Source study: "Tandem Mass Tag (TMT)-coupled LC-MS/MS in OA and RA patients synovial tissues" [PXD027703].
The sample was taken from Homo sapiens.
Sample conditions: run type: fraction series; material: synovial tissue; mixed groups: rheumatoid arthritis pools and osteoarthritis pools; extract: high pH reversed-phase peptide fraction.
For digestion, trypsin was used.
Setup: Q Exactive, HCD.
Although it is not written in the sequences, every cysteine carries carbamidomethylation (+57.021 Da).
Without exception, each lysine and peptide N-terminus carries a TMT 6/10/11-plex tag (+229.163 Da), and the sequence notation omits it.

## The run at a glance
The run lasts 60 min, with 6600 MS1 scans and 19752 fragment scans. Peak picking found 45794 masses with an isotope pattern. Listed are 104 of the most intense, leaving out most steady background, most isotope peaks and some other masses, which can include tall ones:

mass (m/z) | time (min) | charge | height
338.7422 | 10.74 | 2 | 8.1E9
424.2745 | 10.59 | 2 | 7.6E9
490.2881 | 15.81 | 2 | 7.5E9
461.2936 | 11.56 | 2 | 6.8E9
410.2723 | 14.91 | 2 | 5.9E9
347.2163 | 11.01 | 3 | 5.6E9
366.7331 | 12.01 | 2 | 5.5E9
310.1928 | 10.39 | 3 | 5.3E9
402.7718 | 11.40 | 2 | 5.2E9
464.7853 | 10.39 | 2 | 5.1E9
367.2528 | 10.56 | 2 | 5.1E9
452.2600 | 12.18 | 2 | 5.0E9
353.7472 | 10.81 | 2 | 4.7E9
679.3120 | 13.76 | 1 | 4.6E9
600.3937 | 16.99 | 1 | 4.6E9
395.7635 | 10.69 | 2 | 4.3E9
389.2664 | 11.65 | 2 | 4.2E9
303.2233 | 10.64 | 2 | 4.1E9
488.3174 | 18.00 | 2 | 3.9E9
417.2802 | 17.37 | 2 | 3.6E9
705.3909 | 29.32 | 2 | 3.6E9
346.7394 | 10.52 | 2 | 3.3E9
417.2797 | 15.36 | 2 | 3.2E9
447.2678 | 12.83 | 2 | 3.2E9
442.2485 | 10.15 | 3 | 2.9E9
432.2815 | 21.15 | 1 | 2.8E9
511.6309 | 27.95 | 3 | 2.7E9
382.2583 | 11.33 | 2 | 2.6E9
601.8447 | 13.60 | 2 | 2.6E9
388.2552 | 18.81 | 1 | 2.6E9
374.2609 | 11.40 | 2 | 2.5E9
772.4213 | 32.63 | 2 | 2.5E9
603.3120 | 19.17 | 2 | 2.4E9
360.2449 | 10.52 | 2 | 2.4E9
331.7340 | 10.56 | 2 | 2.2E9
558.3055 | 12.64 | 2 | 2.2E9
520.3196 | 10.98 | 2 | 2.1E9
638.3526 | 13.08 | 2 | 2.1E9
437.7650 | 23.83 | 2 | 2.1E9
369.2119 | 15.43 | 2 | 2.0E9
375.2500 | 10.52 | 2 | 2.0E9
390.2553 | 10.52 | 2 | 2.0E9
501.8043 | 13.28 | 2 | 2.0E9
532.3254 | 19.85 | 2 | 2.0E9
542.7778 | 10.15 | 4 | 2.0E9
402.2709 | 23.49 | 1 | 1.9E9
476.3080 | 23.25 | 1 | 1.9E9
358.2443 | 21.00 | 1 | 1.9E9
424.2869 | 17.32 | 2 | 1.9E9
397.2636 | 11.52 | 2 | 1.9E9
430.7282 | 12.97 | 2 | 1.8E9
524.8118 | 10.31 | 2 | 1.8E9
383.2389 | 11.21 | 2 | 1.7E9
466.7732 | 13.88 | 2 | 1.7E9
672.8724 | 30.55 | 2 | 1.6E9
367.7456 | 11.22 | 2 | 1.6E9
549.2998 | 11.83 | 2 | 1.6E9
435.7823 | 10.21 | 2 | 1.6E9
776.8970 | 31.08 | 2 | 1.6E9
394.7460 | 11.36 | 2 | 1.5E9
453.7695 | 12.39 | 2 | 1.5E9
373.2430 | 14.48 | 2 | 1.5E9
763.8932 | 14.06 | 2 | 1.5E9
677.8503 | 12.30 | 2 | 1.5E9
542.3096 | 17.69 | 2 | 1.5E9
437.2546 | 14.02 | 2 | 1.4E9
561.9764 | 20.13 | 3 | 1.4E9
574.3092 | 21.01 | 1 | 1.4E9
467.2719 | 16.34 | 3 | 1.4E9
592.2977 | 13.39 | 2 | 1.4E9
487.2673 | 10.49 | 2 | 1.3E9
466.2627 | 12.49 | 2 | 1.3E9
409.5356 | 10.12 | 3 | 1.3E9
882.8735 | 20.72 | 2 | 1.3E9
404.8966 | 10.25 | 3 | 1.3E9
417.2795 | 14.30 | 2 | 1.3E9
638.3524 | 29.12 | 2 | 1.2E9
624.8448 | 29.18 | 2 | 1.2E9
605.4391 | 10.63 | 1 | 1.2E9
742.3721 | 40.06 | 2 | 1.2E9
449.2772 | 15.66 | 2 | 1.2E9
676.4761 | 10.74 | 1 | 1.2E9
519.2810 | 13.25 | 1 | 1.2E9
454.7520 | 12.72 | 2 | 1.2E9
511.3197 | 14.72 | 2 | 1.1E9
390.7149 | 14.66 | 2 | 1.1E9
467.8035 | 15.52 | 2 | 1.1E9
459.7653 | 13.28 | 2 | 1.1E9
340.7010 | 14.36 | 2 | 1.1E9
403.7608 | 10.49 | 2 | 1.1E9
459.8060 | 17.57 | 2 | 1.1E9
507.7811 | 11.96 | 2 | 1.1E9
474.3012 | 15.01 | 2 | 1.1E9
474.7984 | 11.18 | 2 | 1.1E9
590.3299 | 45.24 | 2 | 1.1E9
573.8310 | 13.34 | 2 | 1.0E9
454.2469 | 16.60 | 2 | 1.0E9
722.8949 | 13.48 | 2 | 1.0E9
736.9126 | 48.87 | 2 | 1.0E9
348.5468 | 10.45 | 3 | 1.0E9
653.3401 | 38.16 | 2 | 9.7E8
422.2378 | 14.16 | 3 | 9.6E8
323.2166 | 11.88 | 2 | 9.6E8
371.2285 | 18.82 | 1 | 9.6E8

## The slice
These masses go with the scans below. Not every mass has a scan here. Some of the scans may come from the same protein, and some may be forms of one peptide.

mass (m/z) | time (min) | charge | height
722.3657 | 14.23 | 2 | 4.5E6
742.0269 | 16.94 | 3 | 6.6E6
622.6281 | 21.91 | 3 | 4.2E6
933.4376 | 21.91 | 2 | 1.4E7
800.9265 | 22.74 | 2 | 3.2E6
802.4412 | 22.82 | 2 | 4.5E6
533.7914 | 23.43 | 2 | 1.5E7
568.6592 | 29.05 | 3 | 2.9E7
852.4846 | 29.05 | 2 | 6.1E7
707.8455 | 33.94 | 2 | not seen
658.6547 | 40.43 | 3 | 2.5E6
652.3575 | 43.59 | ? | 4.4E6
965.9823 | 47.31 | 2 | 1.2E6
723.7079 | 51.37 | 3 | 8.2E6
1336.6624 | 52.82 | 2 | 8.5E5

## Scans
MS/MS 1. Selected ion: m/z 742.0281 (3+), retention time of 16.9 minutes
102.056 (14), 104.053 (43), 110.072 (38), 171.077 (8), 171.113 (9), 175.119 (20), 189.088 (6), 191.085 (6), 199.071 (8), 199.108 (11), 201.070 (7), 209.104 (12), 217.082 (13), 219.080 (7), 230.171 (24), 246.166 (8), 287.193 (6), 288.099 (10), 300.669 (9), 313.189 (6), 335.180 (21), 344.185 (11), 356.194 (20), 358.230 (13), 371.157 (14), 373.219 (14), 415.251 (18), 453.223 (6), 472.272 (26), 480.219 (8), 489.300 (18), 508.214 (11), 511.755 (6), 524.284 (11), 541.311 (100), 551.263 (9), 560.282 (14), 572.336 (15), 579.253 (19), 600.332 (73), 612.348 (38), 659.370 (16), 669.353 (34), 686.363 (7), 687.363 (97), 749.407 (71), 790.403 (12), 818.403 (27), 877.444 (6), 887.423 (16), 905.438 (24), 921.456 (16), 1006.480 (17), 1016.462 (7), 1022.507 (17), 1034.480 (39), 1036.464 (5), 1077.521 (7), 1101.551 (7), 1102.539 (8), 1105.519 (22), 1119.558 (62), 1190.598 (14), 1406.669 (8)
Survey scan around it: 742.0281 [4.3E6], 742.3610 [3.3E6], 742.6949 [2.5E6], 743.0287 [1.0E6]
Best match: GAGGQSMSEAPTGDHAPAPTR
ID confidence: near certain
From: Latent-transforming growth factor beta-binding protein 2 (LTBP2, Q14767)
Annotation: Imm-E = 102.06 | Imm-M = 104.05 | Imm-H = 110.07 | PT-CO internal = 171.11 | y1 = 175.12 | SE-CO internal = 189.09 | SM-CO internal = 191.09 | SE-H2O internal = 199.07 | PT internal = 199.11 | SM-H2O internal = 201.07 | HA internal = 209.10 | SE internal = 217.08 | SM internal = 219.08 | cleaved tag = 230.17 | b1 = 287.19 | y3-NH3 = 356.19 | b2 = 358.23 | PTGD internal = 371.16 | y3 = 373.22 | b3 = 415.25 | b4 = 472.27 | PTGDH internal = 508.21 | y10^2 = 511.76 | y5-NH3 = 524.28 | y5 = 541.31 | y11^2 = 560.28 | a5 = 572.34 | PTGDHA internal = 579.25 | b5 = 600.33 | y6 = 612.35 | a6 = 659.37 | b6-H2O = 669.35 | b6 = 687.36 | y7 = 749.41 | b7 = 818.40 | a8 = 877.44 | b8-H2O = 887.42 | b8 = 905.44 | y9 = 921.46 | a9 = 1006.48 | b9-H2O = 1016.46 | y10 = 1022.51 | b9 = 1034.48 | a10 = 1077.52 | y11-H2O = 1101.55 | y11-NH3 = 1102.54 | b10 = 1105.52 | y11 = 1119.56 | y12 = 1190.60 | y14 = 1406.67

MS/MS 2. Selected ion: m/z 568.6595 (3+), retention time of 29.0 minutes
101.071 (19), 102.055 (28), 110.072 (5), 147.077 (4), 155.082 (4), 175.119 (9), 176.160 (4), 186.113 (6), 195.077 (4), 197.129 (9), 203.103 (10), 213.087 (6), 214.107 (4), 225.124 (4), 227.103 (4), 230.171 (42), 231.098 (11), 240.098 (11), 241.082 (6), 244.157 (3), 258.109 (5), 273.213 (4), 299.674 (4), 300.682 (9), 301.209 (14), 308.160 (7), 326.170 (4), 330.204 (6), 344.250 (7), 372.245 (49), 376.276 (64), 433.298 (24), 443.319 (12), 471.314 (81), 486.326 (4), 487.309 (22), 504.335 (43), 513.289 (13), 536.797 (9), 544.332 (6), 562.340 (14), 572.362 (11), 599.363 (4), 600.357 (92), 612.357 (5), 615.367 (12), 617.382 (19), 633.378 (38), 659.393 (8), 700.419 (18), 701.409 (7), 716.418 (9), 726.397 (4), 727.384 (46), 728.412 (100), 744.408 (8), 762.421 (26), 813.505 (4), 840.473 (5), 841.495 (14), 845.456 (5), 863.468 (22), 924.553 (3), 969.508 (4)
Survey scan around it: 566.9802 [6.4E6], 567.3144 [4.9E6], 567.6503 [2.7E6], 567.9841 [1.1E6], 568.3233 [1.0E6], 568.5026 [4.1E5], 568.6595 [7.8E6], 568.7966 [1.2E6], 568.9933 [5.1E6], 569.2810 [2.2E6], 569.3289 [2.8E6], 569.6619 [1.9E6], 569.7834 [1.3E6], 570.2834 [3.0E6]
Best match: AAVEQLTEEQK
ID confidence: near certain
From: Troponin C, slow skeletal and cardiac muscles (TNNC1, P63316)
Annotation: Imm-Q = 101.07 | Imm-E = 102.06 | TE-CO internal = 203.10 | TE-H2O internal = 213.09 | cleaved tag = 230.17 | TE internal = 231.10 | EQ-H2O internal = 240.10 | y2-NH3^2 = 244.16 | EQ internal = 258.11 | a1 = 273.21 | b1 = 301.21 | a2 = 344.25 | b2 = 372.25 | y1 = 376.28 | a3 = 443.32 | b3 = 471.31 | y2-H2O = 486.33 | y2-NH3 = 487.31 | y2 = 504.34 | a4 = 572.36 | b4 = 600.36 | y3-H2O = 615.37 | y3 = 633.38 | a5 = 700.42 | b5 = 728.41 | y4-H2O = 744.41 | y4 = 762.42 | a6 = 813.51 | b6 = 841.50 | y5-H2O = 845.46 | y5 = 863.47

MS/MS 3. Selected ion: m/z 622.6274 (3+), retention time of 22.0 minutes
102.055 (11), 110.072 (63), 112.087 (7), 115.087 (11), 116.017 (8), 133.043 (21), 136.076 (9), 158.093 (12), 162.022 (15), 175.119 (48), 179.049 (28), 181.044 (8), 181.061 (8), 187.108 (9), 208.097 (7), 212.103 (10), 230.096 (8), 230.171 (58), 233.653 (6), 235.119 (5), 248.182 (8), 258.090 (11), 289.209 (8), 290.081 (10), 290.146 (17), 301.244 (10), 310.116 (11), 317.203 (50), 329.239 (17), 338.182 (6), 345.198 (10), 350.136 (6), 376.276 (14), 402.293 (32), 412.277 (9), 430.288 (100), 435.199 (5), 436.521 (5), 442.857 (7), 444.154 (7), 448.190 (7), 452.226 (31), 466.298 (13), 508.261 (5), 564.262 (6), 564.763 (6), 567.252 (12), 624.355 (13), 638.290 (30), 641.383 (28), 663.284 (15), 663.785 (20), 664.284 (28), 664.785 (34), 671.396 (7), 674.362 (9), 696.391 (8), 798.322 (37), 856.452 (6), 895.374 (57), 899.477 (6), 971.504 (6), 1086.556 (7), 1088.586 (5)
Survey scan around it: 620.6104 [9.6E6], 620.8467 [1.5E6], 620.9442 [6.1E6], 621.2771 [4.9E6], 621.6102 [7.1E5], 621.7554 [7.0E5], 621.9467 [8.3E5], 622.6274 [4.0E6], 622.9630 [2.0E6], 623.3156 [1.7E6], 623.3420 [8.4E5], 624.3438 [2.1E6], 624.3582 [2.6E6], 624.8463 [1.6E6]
Best match: SIPNTNDPCADNYR
ID confidence: near certain
From: Mast cell carboxypeptidase A (CPA3, P15088)
Annotation: Imm-R-NH3 = 112.09 | Imm-C(cam) = 133.04 | Imm-Y = 136.08 | y1-NH3 = 158.09 | y1 = 175.12 | PN internal = 212.10 | PC-CO internal = 230.10 | cleaved tag = 230.17 | PC internal = 258.09 | a1 = 289.21 | b1 = 317.20 | y2 = 338.18 | a2 = 402.29 | b2-H2O = 412.28 | b2 = 430.29 | y3-NH3 = 435.20 | DPCA internal = 444.15 | y7^2 = 448.19 | y3 = 452.23 | y4 = 567.25 | b4-NH3 = 624.36 | y5 = 638.29 | b4 = 641.38 | y6 = 798.32 | y7 = 895.37 | b7 = 971.50

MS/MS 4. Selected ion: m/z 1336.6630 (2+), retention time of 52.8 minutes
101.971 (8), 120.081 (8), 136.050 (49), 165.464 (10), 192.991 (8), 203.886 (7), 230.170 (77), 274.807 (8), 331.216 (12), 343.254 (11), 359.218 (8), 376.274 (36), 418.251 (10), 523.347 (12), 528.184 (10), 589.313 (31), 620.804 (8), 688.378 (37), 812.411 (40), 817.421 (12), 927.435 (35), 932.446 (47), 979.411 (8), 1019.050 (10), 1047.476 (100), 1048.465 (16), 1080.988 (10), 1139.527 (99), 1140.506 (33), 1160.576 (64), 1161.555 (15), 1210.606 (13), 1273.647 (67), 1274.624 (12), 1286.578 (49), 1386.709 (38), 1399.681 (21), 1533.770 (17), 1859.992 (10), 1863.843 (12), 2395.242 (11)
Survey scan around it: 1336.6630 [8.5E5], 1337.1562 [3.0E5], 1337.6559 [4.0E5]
Best match: TSGNVEDDLIIFPDDCEFK
ID confidence: near certain
From: Proteasomal ubiquitin receptor ADRM1 (ADRM1, Q16186)
Annotation: Imm-F = 120.08 | cleaved tag = 230.17 | b1 = 331.22 | y1 = 376.27 | b2 = 418.25 | y2 = 523.35 | b4 = 589.31 | b5 = 688.38 | y4 = 812.41 | b6 = 817.42 | y5 = 927.44 | b7 = 932.45 | b8 = 1047.48 | y7 = 1139.53 | b9 = 1160.58 | b10 = 1273.65 | y8 = 1286.58 | b11 = 1386.71 | y9 = 1399.68 | b12 = 1533.77

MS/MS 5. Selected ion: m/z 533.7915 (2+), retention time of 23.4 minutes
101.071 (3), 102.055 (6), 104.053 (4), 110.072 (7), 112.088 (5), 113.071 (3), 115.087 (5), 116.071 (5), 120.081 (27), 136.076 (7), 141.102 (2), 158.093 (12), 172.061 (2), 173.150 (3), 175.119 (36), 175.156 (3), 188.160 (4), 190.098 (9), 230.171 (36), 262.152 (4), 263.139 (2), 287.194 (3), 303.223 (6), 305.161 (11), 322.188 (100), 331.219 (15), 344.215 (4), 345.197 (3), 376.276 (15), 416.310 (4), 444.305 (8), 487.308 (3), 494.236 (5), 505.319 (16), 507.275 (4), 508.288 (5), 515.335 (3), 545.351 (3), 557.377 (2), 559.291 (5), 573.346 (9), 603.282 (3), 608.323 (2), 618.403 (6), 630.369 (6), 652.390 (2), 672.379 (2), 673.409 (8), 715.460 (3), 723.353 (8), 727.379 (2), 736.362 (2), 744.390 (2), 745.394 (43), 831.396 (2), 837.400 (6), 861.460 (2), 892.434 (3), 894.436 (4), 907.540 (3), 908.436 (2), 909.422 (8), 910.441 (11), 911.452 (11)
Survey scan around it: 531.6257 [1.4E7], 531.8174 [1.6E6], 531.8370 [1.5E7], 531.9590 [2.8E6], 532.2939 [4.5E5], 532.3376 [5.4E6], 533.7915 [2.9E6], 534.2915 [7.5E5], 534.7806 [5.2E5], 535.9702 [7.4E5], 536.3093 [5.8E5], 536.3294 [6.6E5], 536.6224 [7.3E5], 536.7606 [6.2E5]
Best match: TIEGDFR
ID confidence: near certain
From: Aggrecan core protein (ACAN, P16112)
Annotation: Imm-E = 102.06 | Imm-R-NH3 = 112.09 | Imm-F = 120.08 | y1-NH3 = 158.09 | y1 = 175.12 | cleaved tag = 230.17 | a1 = 303.22 | y2-NH3 = 305.16 | y2 = 322.19 | b1 = 331.22 | a2 = 416.31 | b2 = 444.31 | y4 = 494.24 | a3 = 545.35 | b3 = 573.35 | b4 = 630.37 | b5-H2O = 727.38 | y6 = 736.36 | b5 = 745.39

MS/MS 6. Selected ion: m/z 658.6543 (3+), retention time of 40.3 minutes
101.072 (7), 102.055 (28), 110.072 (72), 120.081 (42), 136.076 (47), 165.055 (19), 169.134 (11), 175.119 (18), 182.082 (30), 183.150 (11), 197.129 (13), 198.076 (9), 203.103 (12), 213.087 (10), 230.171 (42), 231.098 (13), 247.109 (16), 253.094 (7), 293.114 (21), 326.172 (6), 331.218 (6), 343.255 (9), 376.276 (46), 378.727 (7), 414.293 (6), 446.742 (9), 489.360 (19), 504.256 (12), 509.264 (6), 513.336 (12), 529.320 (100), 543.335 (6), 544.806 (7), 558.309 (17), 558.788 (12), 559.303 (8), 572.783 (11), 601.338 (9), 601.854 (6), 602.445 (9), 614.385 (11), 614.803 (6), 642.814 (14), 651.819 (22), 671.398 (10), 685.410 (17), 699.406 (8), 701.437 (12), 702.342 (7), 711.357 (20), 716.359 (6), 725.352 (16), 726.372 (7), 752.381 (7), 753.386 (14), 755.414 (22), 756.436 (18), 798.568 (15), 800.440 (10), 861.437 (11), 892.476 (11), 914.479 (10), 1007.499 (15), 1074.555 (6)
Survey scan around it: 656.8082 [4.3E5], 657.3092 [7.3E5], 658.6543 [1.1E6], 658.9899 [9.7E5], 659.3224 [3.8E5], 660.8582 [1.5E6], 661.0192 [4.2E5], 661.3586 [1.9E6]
Best match: IADPEHDHTGFLTEY
ID confidence: near certain
From: Mitogen-activated protein kinase 3 (MAPK3, P27361)
Annotation: Imm-E = 102.06 | Imm-H = 110.07 | Imm-F = 120.08 | Imm-Y = 136.08 | y1 = 182.08 | TE-CO internal = 203.10 | DP internal = 213.09 | cleaved tag = 230.17 | TE internal = 231.10 | HD internal = 253.09 | y2-H2O = 293.11 | b1 = 343.26 | b2 = 414.29 | b6^2 = 446.74 | b7^2 = 504.26 | b3 = 529.32 | b8^2 = 572.78 | b10-H2O^2 = 642.81 | b10^2 = 651.82 | b11^2 = 725.35 | b5 = 755.41 | b6 = 892.48 | b7 = 1007.50

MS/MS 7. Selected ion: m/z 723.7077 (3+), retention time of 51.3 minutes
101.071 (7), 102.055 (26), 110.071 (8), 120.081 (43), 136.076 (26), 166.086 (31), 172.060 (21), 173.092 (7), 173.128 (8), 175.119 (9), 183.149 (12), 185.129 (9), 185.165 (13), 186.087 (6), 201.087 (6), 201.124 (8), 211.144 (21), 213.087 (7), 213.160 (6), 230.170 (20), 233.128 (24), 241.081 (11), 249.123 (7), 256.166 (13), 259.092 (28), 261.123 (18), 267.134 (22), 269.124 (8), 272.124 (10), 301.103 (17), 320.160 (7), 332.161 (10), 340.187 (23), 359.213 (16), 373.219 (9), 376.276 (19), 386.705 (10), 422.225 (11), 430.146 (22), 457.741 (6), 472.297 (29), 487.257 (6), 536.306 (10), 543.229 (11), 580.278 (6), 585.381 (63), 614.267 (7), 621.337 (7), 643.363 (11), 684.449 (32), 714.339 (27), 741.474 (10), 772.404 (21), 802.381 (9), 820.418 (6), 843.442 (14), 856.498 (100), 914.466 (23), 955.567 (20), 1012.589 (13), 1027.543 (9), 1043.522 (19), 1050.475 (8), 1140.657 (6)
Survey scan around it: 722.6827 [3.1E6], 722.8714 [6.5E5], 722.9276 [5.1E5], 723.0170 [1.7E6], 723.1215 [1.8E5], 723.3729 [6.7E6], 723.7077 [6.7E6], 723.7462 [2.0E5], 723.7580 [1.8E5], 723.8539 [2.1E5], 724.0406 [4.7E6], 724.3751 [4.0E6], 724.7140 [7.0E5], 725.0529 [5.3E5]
Best match: GGLGEEAAEVLSIPEDTPR
ID confidence: very likely
From: Receptor-type tyrosine-protein phosphatase S (PTPRS, Q13332)
Annotation: Imm-E = 102.06 | y1 = 175.12 | cleaved tag = 230.17 | y3 = 373.22 | b5 = 643.36 | y6 = 714.34 | b6 = 772.40 | b7 = 843.44 | y9 = 1027.54 | b9 = 1043.52

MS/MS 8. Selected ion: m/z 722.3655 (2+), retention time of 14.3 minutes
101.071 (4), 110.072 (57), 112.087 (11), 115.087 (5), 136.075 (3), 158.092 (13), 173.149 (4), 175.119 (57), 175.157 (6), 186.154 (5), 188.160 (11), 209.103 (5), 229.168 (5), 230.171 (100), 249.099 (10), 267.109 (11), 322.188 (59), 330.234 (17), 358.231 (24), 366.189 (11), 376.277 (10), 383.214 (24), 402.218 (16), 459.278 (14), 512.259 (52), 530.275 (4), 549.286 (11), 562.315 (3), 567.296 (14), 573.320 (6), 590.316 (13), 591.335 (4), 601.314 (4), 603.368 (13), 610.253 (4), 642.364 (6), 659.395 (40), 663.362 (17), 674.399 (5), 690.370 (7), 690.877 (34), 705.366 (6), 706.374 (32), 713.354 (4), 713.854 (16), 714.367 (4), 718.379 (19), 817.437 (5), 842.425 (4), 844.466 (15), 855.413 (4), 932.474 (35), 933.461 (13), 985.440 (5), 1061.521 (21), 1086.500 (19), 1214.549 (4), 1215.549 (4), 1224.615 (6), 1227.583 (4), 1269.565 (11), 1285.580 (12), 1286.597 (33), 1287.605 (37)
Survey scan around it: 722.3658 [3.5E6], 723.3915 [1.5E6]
Best match: QTMQVDEHAR
ID confidence: near certain
From: 3-ketoacyl-CoA thiolase, mitochondrial (ACAA2, P42765)
Annotation: Imm-Q = 101.07 | Imm-H = 110.07 | Imm-R-NH3 = 112.09 | y1-NH3 = 158.09 | y1 = 175.12 | HA internal = 209.10 | cleaved tag = 230.17 | EH-H2O internal = 249.10 | EH internal = 267.11 | a1 = 330.23 | b1 = 358.23 | y3-NH3 = 366.19 | y3 = 383.21 | b2 = 459.28 | y4 = 512.26 | a3 = 562.32 | b3 = 590.32 | y5-NH3 = 610.25 | prec-H2O^2 = 713.35 | prec-NH3^2 = 713.85 | b4 = 718.38 | b5 = 817.44 | b6 = 932.47 | y8 = 985.44 | b7 = 1061.52 | y9 = 1086.50

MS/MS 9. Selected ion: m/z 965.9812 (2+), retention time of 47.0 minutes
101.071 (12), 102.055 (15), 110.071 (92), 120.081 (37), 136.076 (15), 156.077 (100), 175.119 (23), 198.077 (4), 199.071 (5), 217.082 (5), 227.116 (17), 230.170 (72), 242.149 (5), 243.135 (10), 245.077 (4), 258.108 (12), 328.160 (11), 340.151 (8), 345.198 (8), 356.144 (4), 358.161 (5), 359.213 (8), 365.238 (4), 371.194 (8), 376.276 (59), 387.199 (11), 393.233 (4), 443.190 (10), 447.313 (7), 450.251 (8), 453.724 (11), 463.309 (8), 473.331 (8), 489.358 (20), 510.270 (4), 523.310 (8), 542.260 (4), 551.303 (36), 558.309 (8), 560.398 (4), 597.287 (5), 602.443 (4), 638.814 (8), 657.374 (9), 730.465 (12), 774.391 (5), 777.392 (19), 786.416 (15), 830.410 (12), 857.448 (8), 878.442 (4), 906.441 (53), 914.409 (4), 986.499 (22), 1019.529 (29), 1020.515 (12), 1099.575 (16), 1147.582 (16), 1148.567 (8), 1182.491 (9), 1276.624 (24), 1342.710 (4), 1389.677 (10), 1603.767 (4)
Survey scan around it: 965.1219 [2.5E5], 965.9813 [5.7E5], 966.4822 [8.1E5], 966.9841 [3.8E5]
Best match: YGTPEELQELVDTAH
ID confidence: near certain
From: 1,4-alpha-glucan-branching enzyme (GBE1, Q04446)
Annotation: Imm-Q = 101.07 | Imm-E = 102.06 | Imm-H = 110.07 | Imm-Y = 136.08 | y1 = 156.08 | DT-H2O internal = 199.07 | DT internal = 217.08 | y2 = 227.12 | cleaved tag = 230.17 | LQ internal = 242.15 | EL internal = 243.14 | QE internal = 258.11 | y3 = 328.16 | PEE internal = 356.14 | a1 = 365.24 | ELQ internal = 371.19 | b1 = 393.23 | y4 = 443.19 | b2 = 450.25 | a3 = 523.31 | y5 = 542.26 | b3 = 551.30 | PEELQ internal = 597.29 | b5 = 777.39 | a6 = 878.44 | b6 = 906.44 | b7 = 1019.53 | b8 = 1147.58 | b9 = 1276.62

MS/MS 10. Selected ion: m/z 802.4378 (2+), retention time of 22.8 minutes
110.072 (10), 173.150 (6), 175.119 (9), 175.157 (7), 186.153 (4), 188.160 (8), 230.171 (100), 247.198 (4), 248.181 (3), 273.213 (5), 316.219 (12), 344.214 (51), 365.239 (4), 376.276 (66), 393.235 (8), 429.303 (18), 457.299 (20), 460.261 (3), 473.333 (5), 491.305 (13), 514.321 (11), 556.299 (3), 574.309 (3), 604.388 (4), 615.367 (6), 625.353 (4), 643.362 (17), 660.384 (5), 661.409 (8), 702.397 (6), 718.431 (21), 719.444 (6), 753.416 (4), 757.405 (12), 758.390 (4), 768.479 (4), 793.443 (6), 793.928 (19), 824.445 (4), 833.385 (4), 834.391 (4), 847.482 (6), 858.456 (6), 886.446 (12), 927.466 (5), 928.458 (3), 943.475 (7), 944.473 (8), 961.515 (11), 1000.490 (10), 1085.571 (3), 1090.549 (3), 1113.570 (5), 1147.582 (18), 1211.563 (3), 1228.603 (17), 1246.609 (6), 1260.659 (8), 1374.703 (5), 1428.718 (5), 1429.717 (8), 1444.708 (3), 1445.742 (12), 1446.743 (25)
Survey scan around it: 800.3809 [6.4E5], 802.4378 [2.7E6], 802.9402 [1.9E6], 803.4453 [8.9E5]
Best match: NIGENEGGIDK
ID confidence: near certain
From: 1,4-alpha-glucan-branching enzyme (GBE1, Q04446)
Annotation: cleaved tag = 230.17 | a1 = 316.22 | b1 = 344.21 | y1 = 376.28 | a2 = 429.30 | b2 = 457.30 | y2 = 491.31 | b3 = 514.32 | y3 = 604.39 | a4 = 615.37 | b4-H2O = 625.35 | b4 = 643.36 | y4 = 661.41 | y5 = 718.43 | b5 = 757.41 | prec-NH3^2 = 793.93 | y6 = 847.48 | a6 = 858.46 | b6 = 886.45 | b7 = 943.48 | b7+i = 944.47 | y7 = 961.52 | b8 = 1000.49 | b9 = 1113.57 | y9 = 1147.58 | b10 = 1228.60 | y10 = 1260.66

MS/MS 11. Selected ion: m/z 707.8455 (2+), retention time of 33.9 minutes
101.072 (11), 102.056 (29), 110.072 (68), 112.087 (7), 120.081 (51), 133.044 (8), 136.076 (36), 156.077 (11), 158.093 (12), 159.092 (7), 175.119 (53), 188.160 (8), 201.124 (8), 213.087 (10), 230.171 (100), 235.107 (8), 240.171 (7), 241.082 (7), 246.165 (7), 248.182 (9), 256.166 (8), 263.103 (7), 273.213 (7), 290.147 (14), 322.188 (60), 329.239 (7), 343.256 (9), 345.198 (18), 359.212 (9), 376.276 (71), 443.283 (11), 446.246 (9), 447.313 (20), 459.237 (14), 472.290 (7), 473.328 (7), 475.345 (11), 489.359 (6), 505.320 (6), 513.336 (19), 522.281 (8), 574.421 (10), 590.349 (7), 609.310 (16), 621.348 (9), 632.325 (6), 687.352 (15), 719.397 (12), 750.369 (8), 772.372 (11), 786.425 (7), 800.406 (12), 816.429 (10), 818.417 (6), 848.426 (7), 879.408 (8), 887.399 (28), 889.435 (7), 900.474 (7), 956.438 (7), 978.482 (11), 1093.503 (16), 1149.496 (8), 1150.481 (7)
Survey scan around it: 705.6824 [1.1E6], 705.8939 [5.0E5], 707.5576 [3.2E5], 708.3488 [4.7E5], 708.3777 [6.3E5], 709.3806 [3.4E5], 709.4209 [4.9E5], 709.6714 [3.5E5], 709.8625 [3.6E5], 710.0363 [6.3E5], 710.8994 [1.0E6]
Best match: NDFSGEVDFR
ID confidence: near certain
From: Aryl hydrocarbon receptor (AHR, P35869)
Annotation: Imm-E = 102.06 | Imm-R-NH3 = 112.09 | Imm-F = 120.08 | y1-NH3 = 158.09 | y1 = 175.12 | cleaved tag = 230.17 | y2 = 322.19 | b2 = 459.24 | b5 = 750.37 | b6 = 879.41 | y8 = 956.44 | b7 = 978.48 | b8 = 1093.50

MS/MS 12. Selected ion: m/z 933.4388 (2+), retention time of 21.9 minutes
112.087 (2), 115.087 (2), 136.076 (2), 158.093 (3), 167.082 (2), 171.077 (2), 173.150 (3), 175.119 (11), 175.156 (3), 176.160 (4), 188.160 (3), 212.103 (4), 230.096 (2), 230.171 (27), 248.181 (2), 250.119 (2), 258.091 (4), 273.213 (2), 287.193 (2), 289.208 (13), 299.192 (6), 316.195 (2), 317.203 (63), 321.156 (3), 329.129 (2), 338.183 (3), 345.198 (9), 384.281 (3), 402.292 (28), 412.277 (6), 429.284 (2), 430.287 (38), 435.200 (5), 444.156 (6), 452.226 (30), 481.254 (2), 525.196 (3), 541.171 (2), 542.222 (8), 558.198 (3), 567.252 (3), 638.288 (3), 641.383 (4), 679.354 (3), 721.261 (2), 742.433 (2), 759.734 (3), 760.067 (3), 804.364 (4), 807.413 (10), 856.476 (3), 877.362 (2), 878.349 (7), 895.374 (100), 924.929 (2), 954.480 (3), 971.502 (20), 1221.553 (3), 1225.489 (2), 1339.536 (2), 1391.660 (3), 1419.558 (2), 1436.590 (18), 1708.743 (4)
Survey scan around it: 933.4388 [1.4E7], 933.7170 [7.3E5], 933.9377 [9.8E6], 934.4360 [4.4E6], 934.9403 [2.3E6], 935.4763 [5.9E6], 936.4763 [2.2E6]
The same neutral mass as scan 3, at another charge and at about the same time. Shared peaks include scan 3's b4, b7, y1, y2, y3, y4, y5 and y7.
Best match: SIPNTNDPCADNYR
ID confidence: near certain
From: Mast cell carboxypeptidase A (CPA3, P15088)
Annotation: Imm-R-NH3 = 112.09 | Imm-Y = 136.08 | y1-NH3 = 158.09 | y1 = 175.12 | PN internal = 212.10 | PC-CO internal = 230.10 | cleaved tag = 230.17 | PC internal = 258.09 | a1 = 289.21 | b1 = 317.20 | y2-NH3 = 321.16 | PCA internal = 329.13 | y2 = 338.18 | a2 = 402.29 | b2-H2O = 412.28 | b2 = 430.29 | y3-NH3 = 435.20 | DPCA internal = 444.16 | y3 = 452.23 | PNTND internal = 542.22 | PCADN internal = 558.20 | y4 = 567.25 | y5 = 638.29 | b4 = 641.38 | PCADNY internal = 721.26 | b5 = 742.43 | b6 = 856.48 | y7-H2O = 877.36 | y7-NH3 = 878.35 | y7 = 895.37 | prec-NH3^2 = 924.93 | b7-NH3 = 954.48 | b7 = 971.50 | y10 = 1225.49 | y11 = 1339.54 | y12-NH3 = 1419.56 | y12 = 1436.59

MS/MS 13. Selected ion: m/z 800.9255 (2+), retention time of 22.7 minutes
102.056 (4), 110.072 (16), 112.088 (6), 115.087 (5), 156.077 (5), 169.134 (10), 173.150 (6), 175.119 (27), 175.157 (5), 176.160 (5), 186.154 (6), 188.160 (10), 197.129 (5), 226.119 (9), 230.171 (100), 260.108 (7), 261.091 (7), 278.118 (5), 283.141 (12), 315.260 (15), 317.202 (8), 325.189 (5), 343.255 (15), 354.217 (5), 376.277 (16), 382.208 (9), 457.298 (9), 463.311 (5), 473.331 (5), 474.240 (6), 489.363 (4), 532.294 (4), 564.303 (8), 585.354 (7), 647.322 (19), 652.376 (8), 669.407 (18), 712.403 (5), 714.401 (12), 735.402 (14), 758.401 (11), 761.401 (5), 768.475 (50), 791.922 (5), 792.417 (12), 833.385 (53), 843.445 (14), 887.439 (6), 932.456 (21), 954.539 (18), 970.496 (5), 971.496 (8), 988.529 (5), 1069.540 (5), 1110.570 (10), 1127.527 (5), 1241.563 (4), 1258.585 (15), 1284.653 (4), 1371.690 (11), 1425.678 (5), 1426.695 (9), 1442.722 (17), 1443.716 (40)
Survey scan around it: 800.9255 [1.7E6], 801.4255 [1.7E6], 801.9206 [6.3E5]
Best match: STNDADVPQGVIR
ID confidence: very likely
From: Rho GTPase-activating protein 18 (ARHGAP18, Q8N392)
Annotation: Imm-R-NH3 = 112.09 | y1 = 175.12 | cleaved tag = 230.17 | PQG internal = 283.14 | b1 = 317.20 | VPQ internal = 325.19 | VPQG internal = 382.21 | b3 = 532.29 | b4 = 647.32 | y6-NH3 = 652.38 | y6 = 669.41 | y7 = 768.48 | prec-H2O^2 = 791.92 | prec-NH3^2 = 792.42 | b6 = 833.39 | b7 = 932.46 | y9 = 954.54 | y12 = 1284.65

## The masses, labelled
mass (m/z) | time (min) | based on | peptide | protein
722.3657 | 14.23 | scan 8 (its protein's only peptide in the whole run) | QTMQVDEHAR | ACAA2 (rests on one peptide)
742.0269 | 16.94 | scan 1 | GAGGQSMSEAPTGDHAPAPTR | LTBP2
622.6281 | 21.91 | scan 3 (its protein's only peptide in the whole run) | SIPNTNDPCADNYR | CPA3 (rests on one peptide)
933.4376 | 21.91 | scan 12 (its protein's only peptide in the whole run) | SIPNTNDPCADNYR | CPA3 (rests on one peptide)
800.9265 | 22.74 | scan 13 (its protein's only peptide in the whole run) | STNDADVPQGVIR | ARHGAP18 (rests on one peptide)
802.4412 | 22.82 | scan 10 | NIGENEGGIDK | GBE1
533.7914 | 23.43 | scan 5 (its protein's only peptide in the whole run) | TIEGDFR | ACAN (rests on one peptide)
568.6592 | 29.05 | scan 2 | AAVEQLTEEQK | TNNC1
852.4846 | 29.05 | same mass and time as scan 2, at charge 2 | AAVEQLTEEQK | TNNC1
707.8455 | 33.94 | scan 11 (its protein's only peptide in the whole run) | NDFSGEVDFR | AHR (rests on one peptide)
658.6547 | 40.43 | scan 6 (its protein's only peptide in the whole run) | IADPEHDHTGFLTEY | MAPK3 (rests on one peptide)
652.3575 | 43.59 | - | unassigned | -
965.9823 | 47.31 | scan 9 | YGTPEELQELVDTAH | GBE1
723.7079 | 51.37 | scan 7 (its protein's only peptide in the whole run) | GGLGEEAAEVLSIPEDTPR | PTPRS (rests on one peptide)
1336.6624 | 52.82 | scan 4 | TSGNVEDDLIIFPDDCEFK | ADRM1

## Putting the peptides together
- Scans 9 and 10: 2 peptides of 1,4-alpha-glucan-branching enzyme (GBE1, Q04446). These scans cover residues 58-68 and 263-277 of its 702 residues.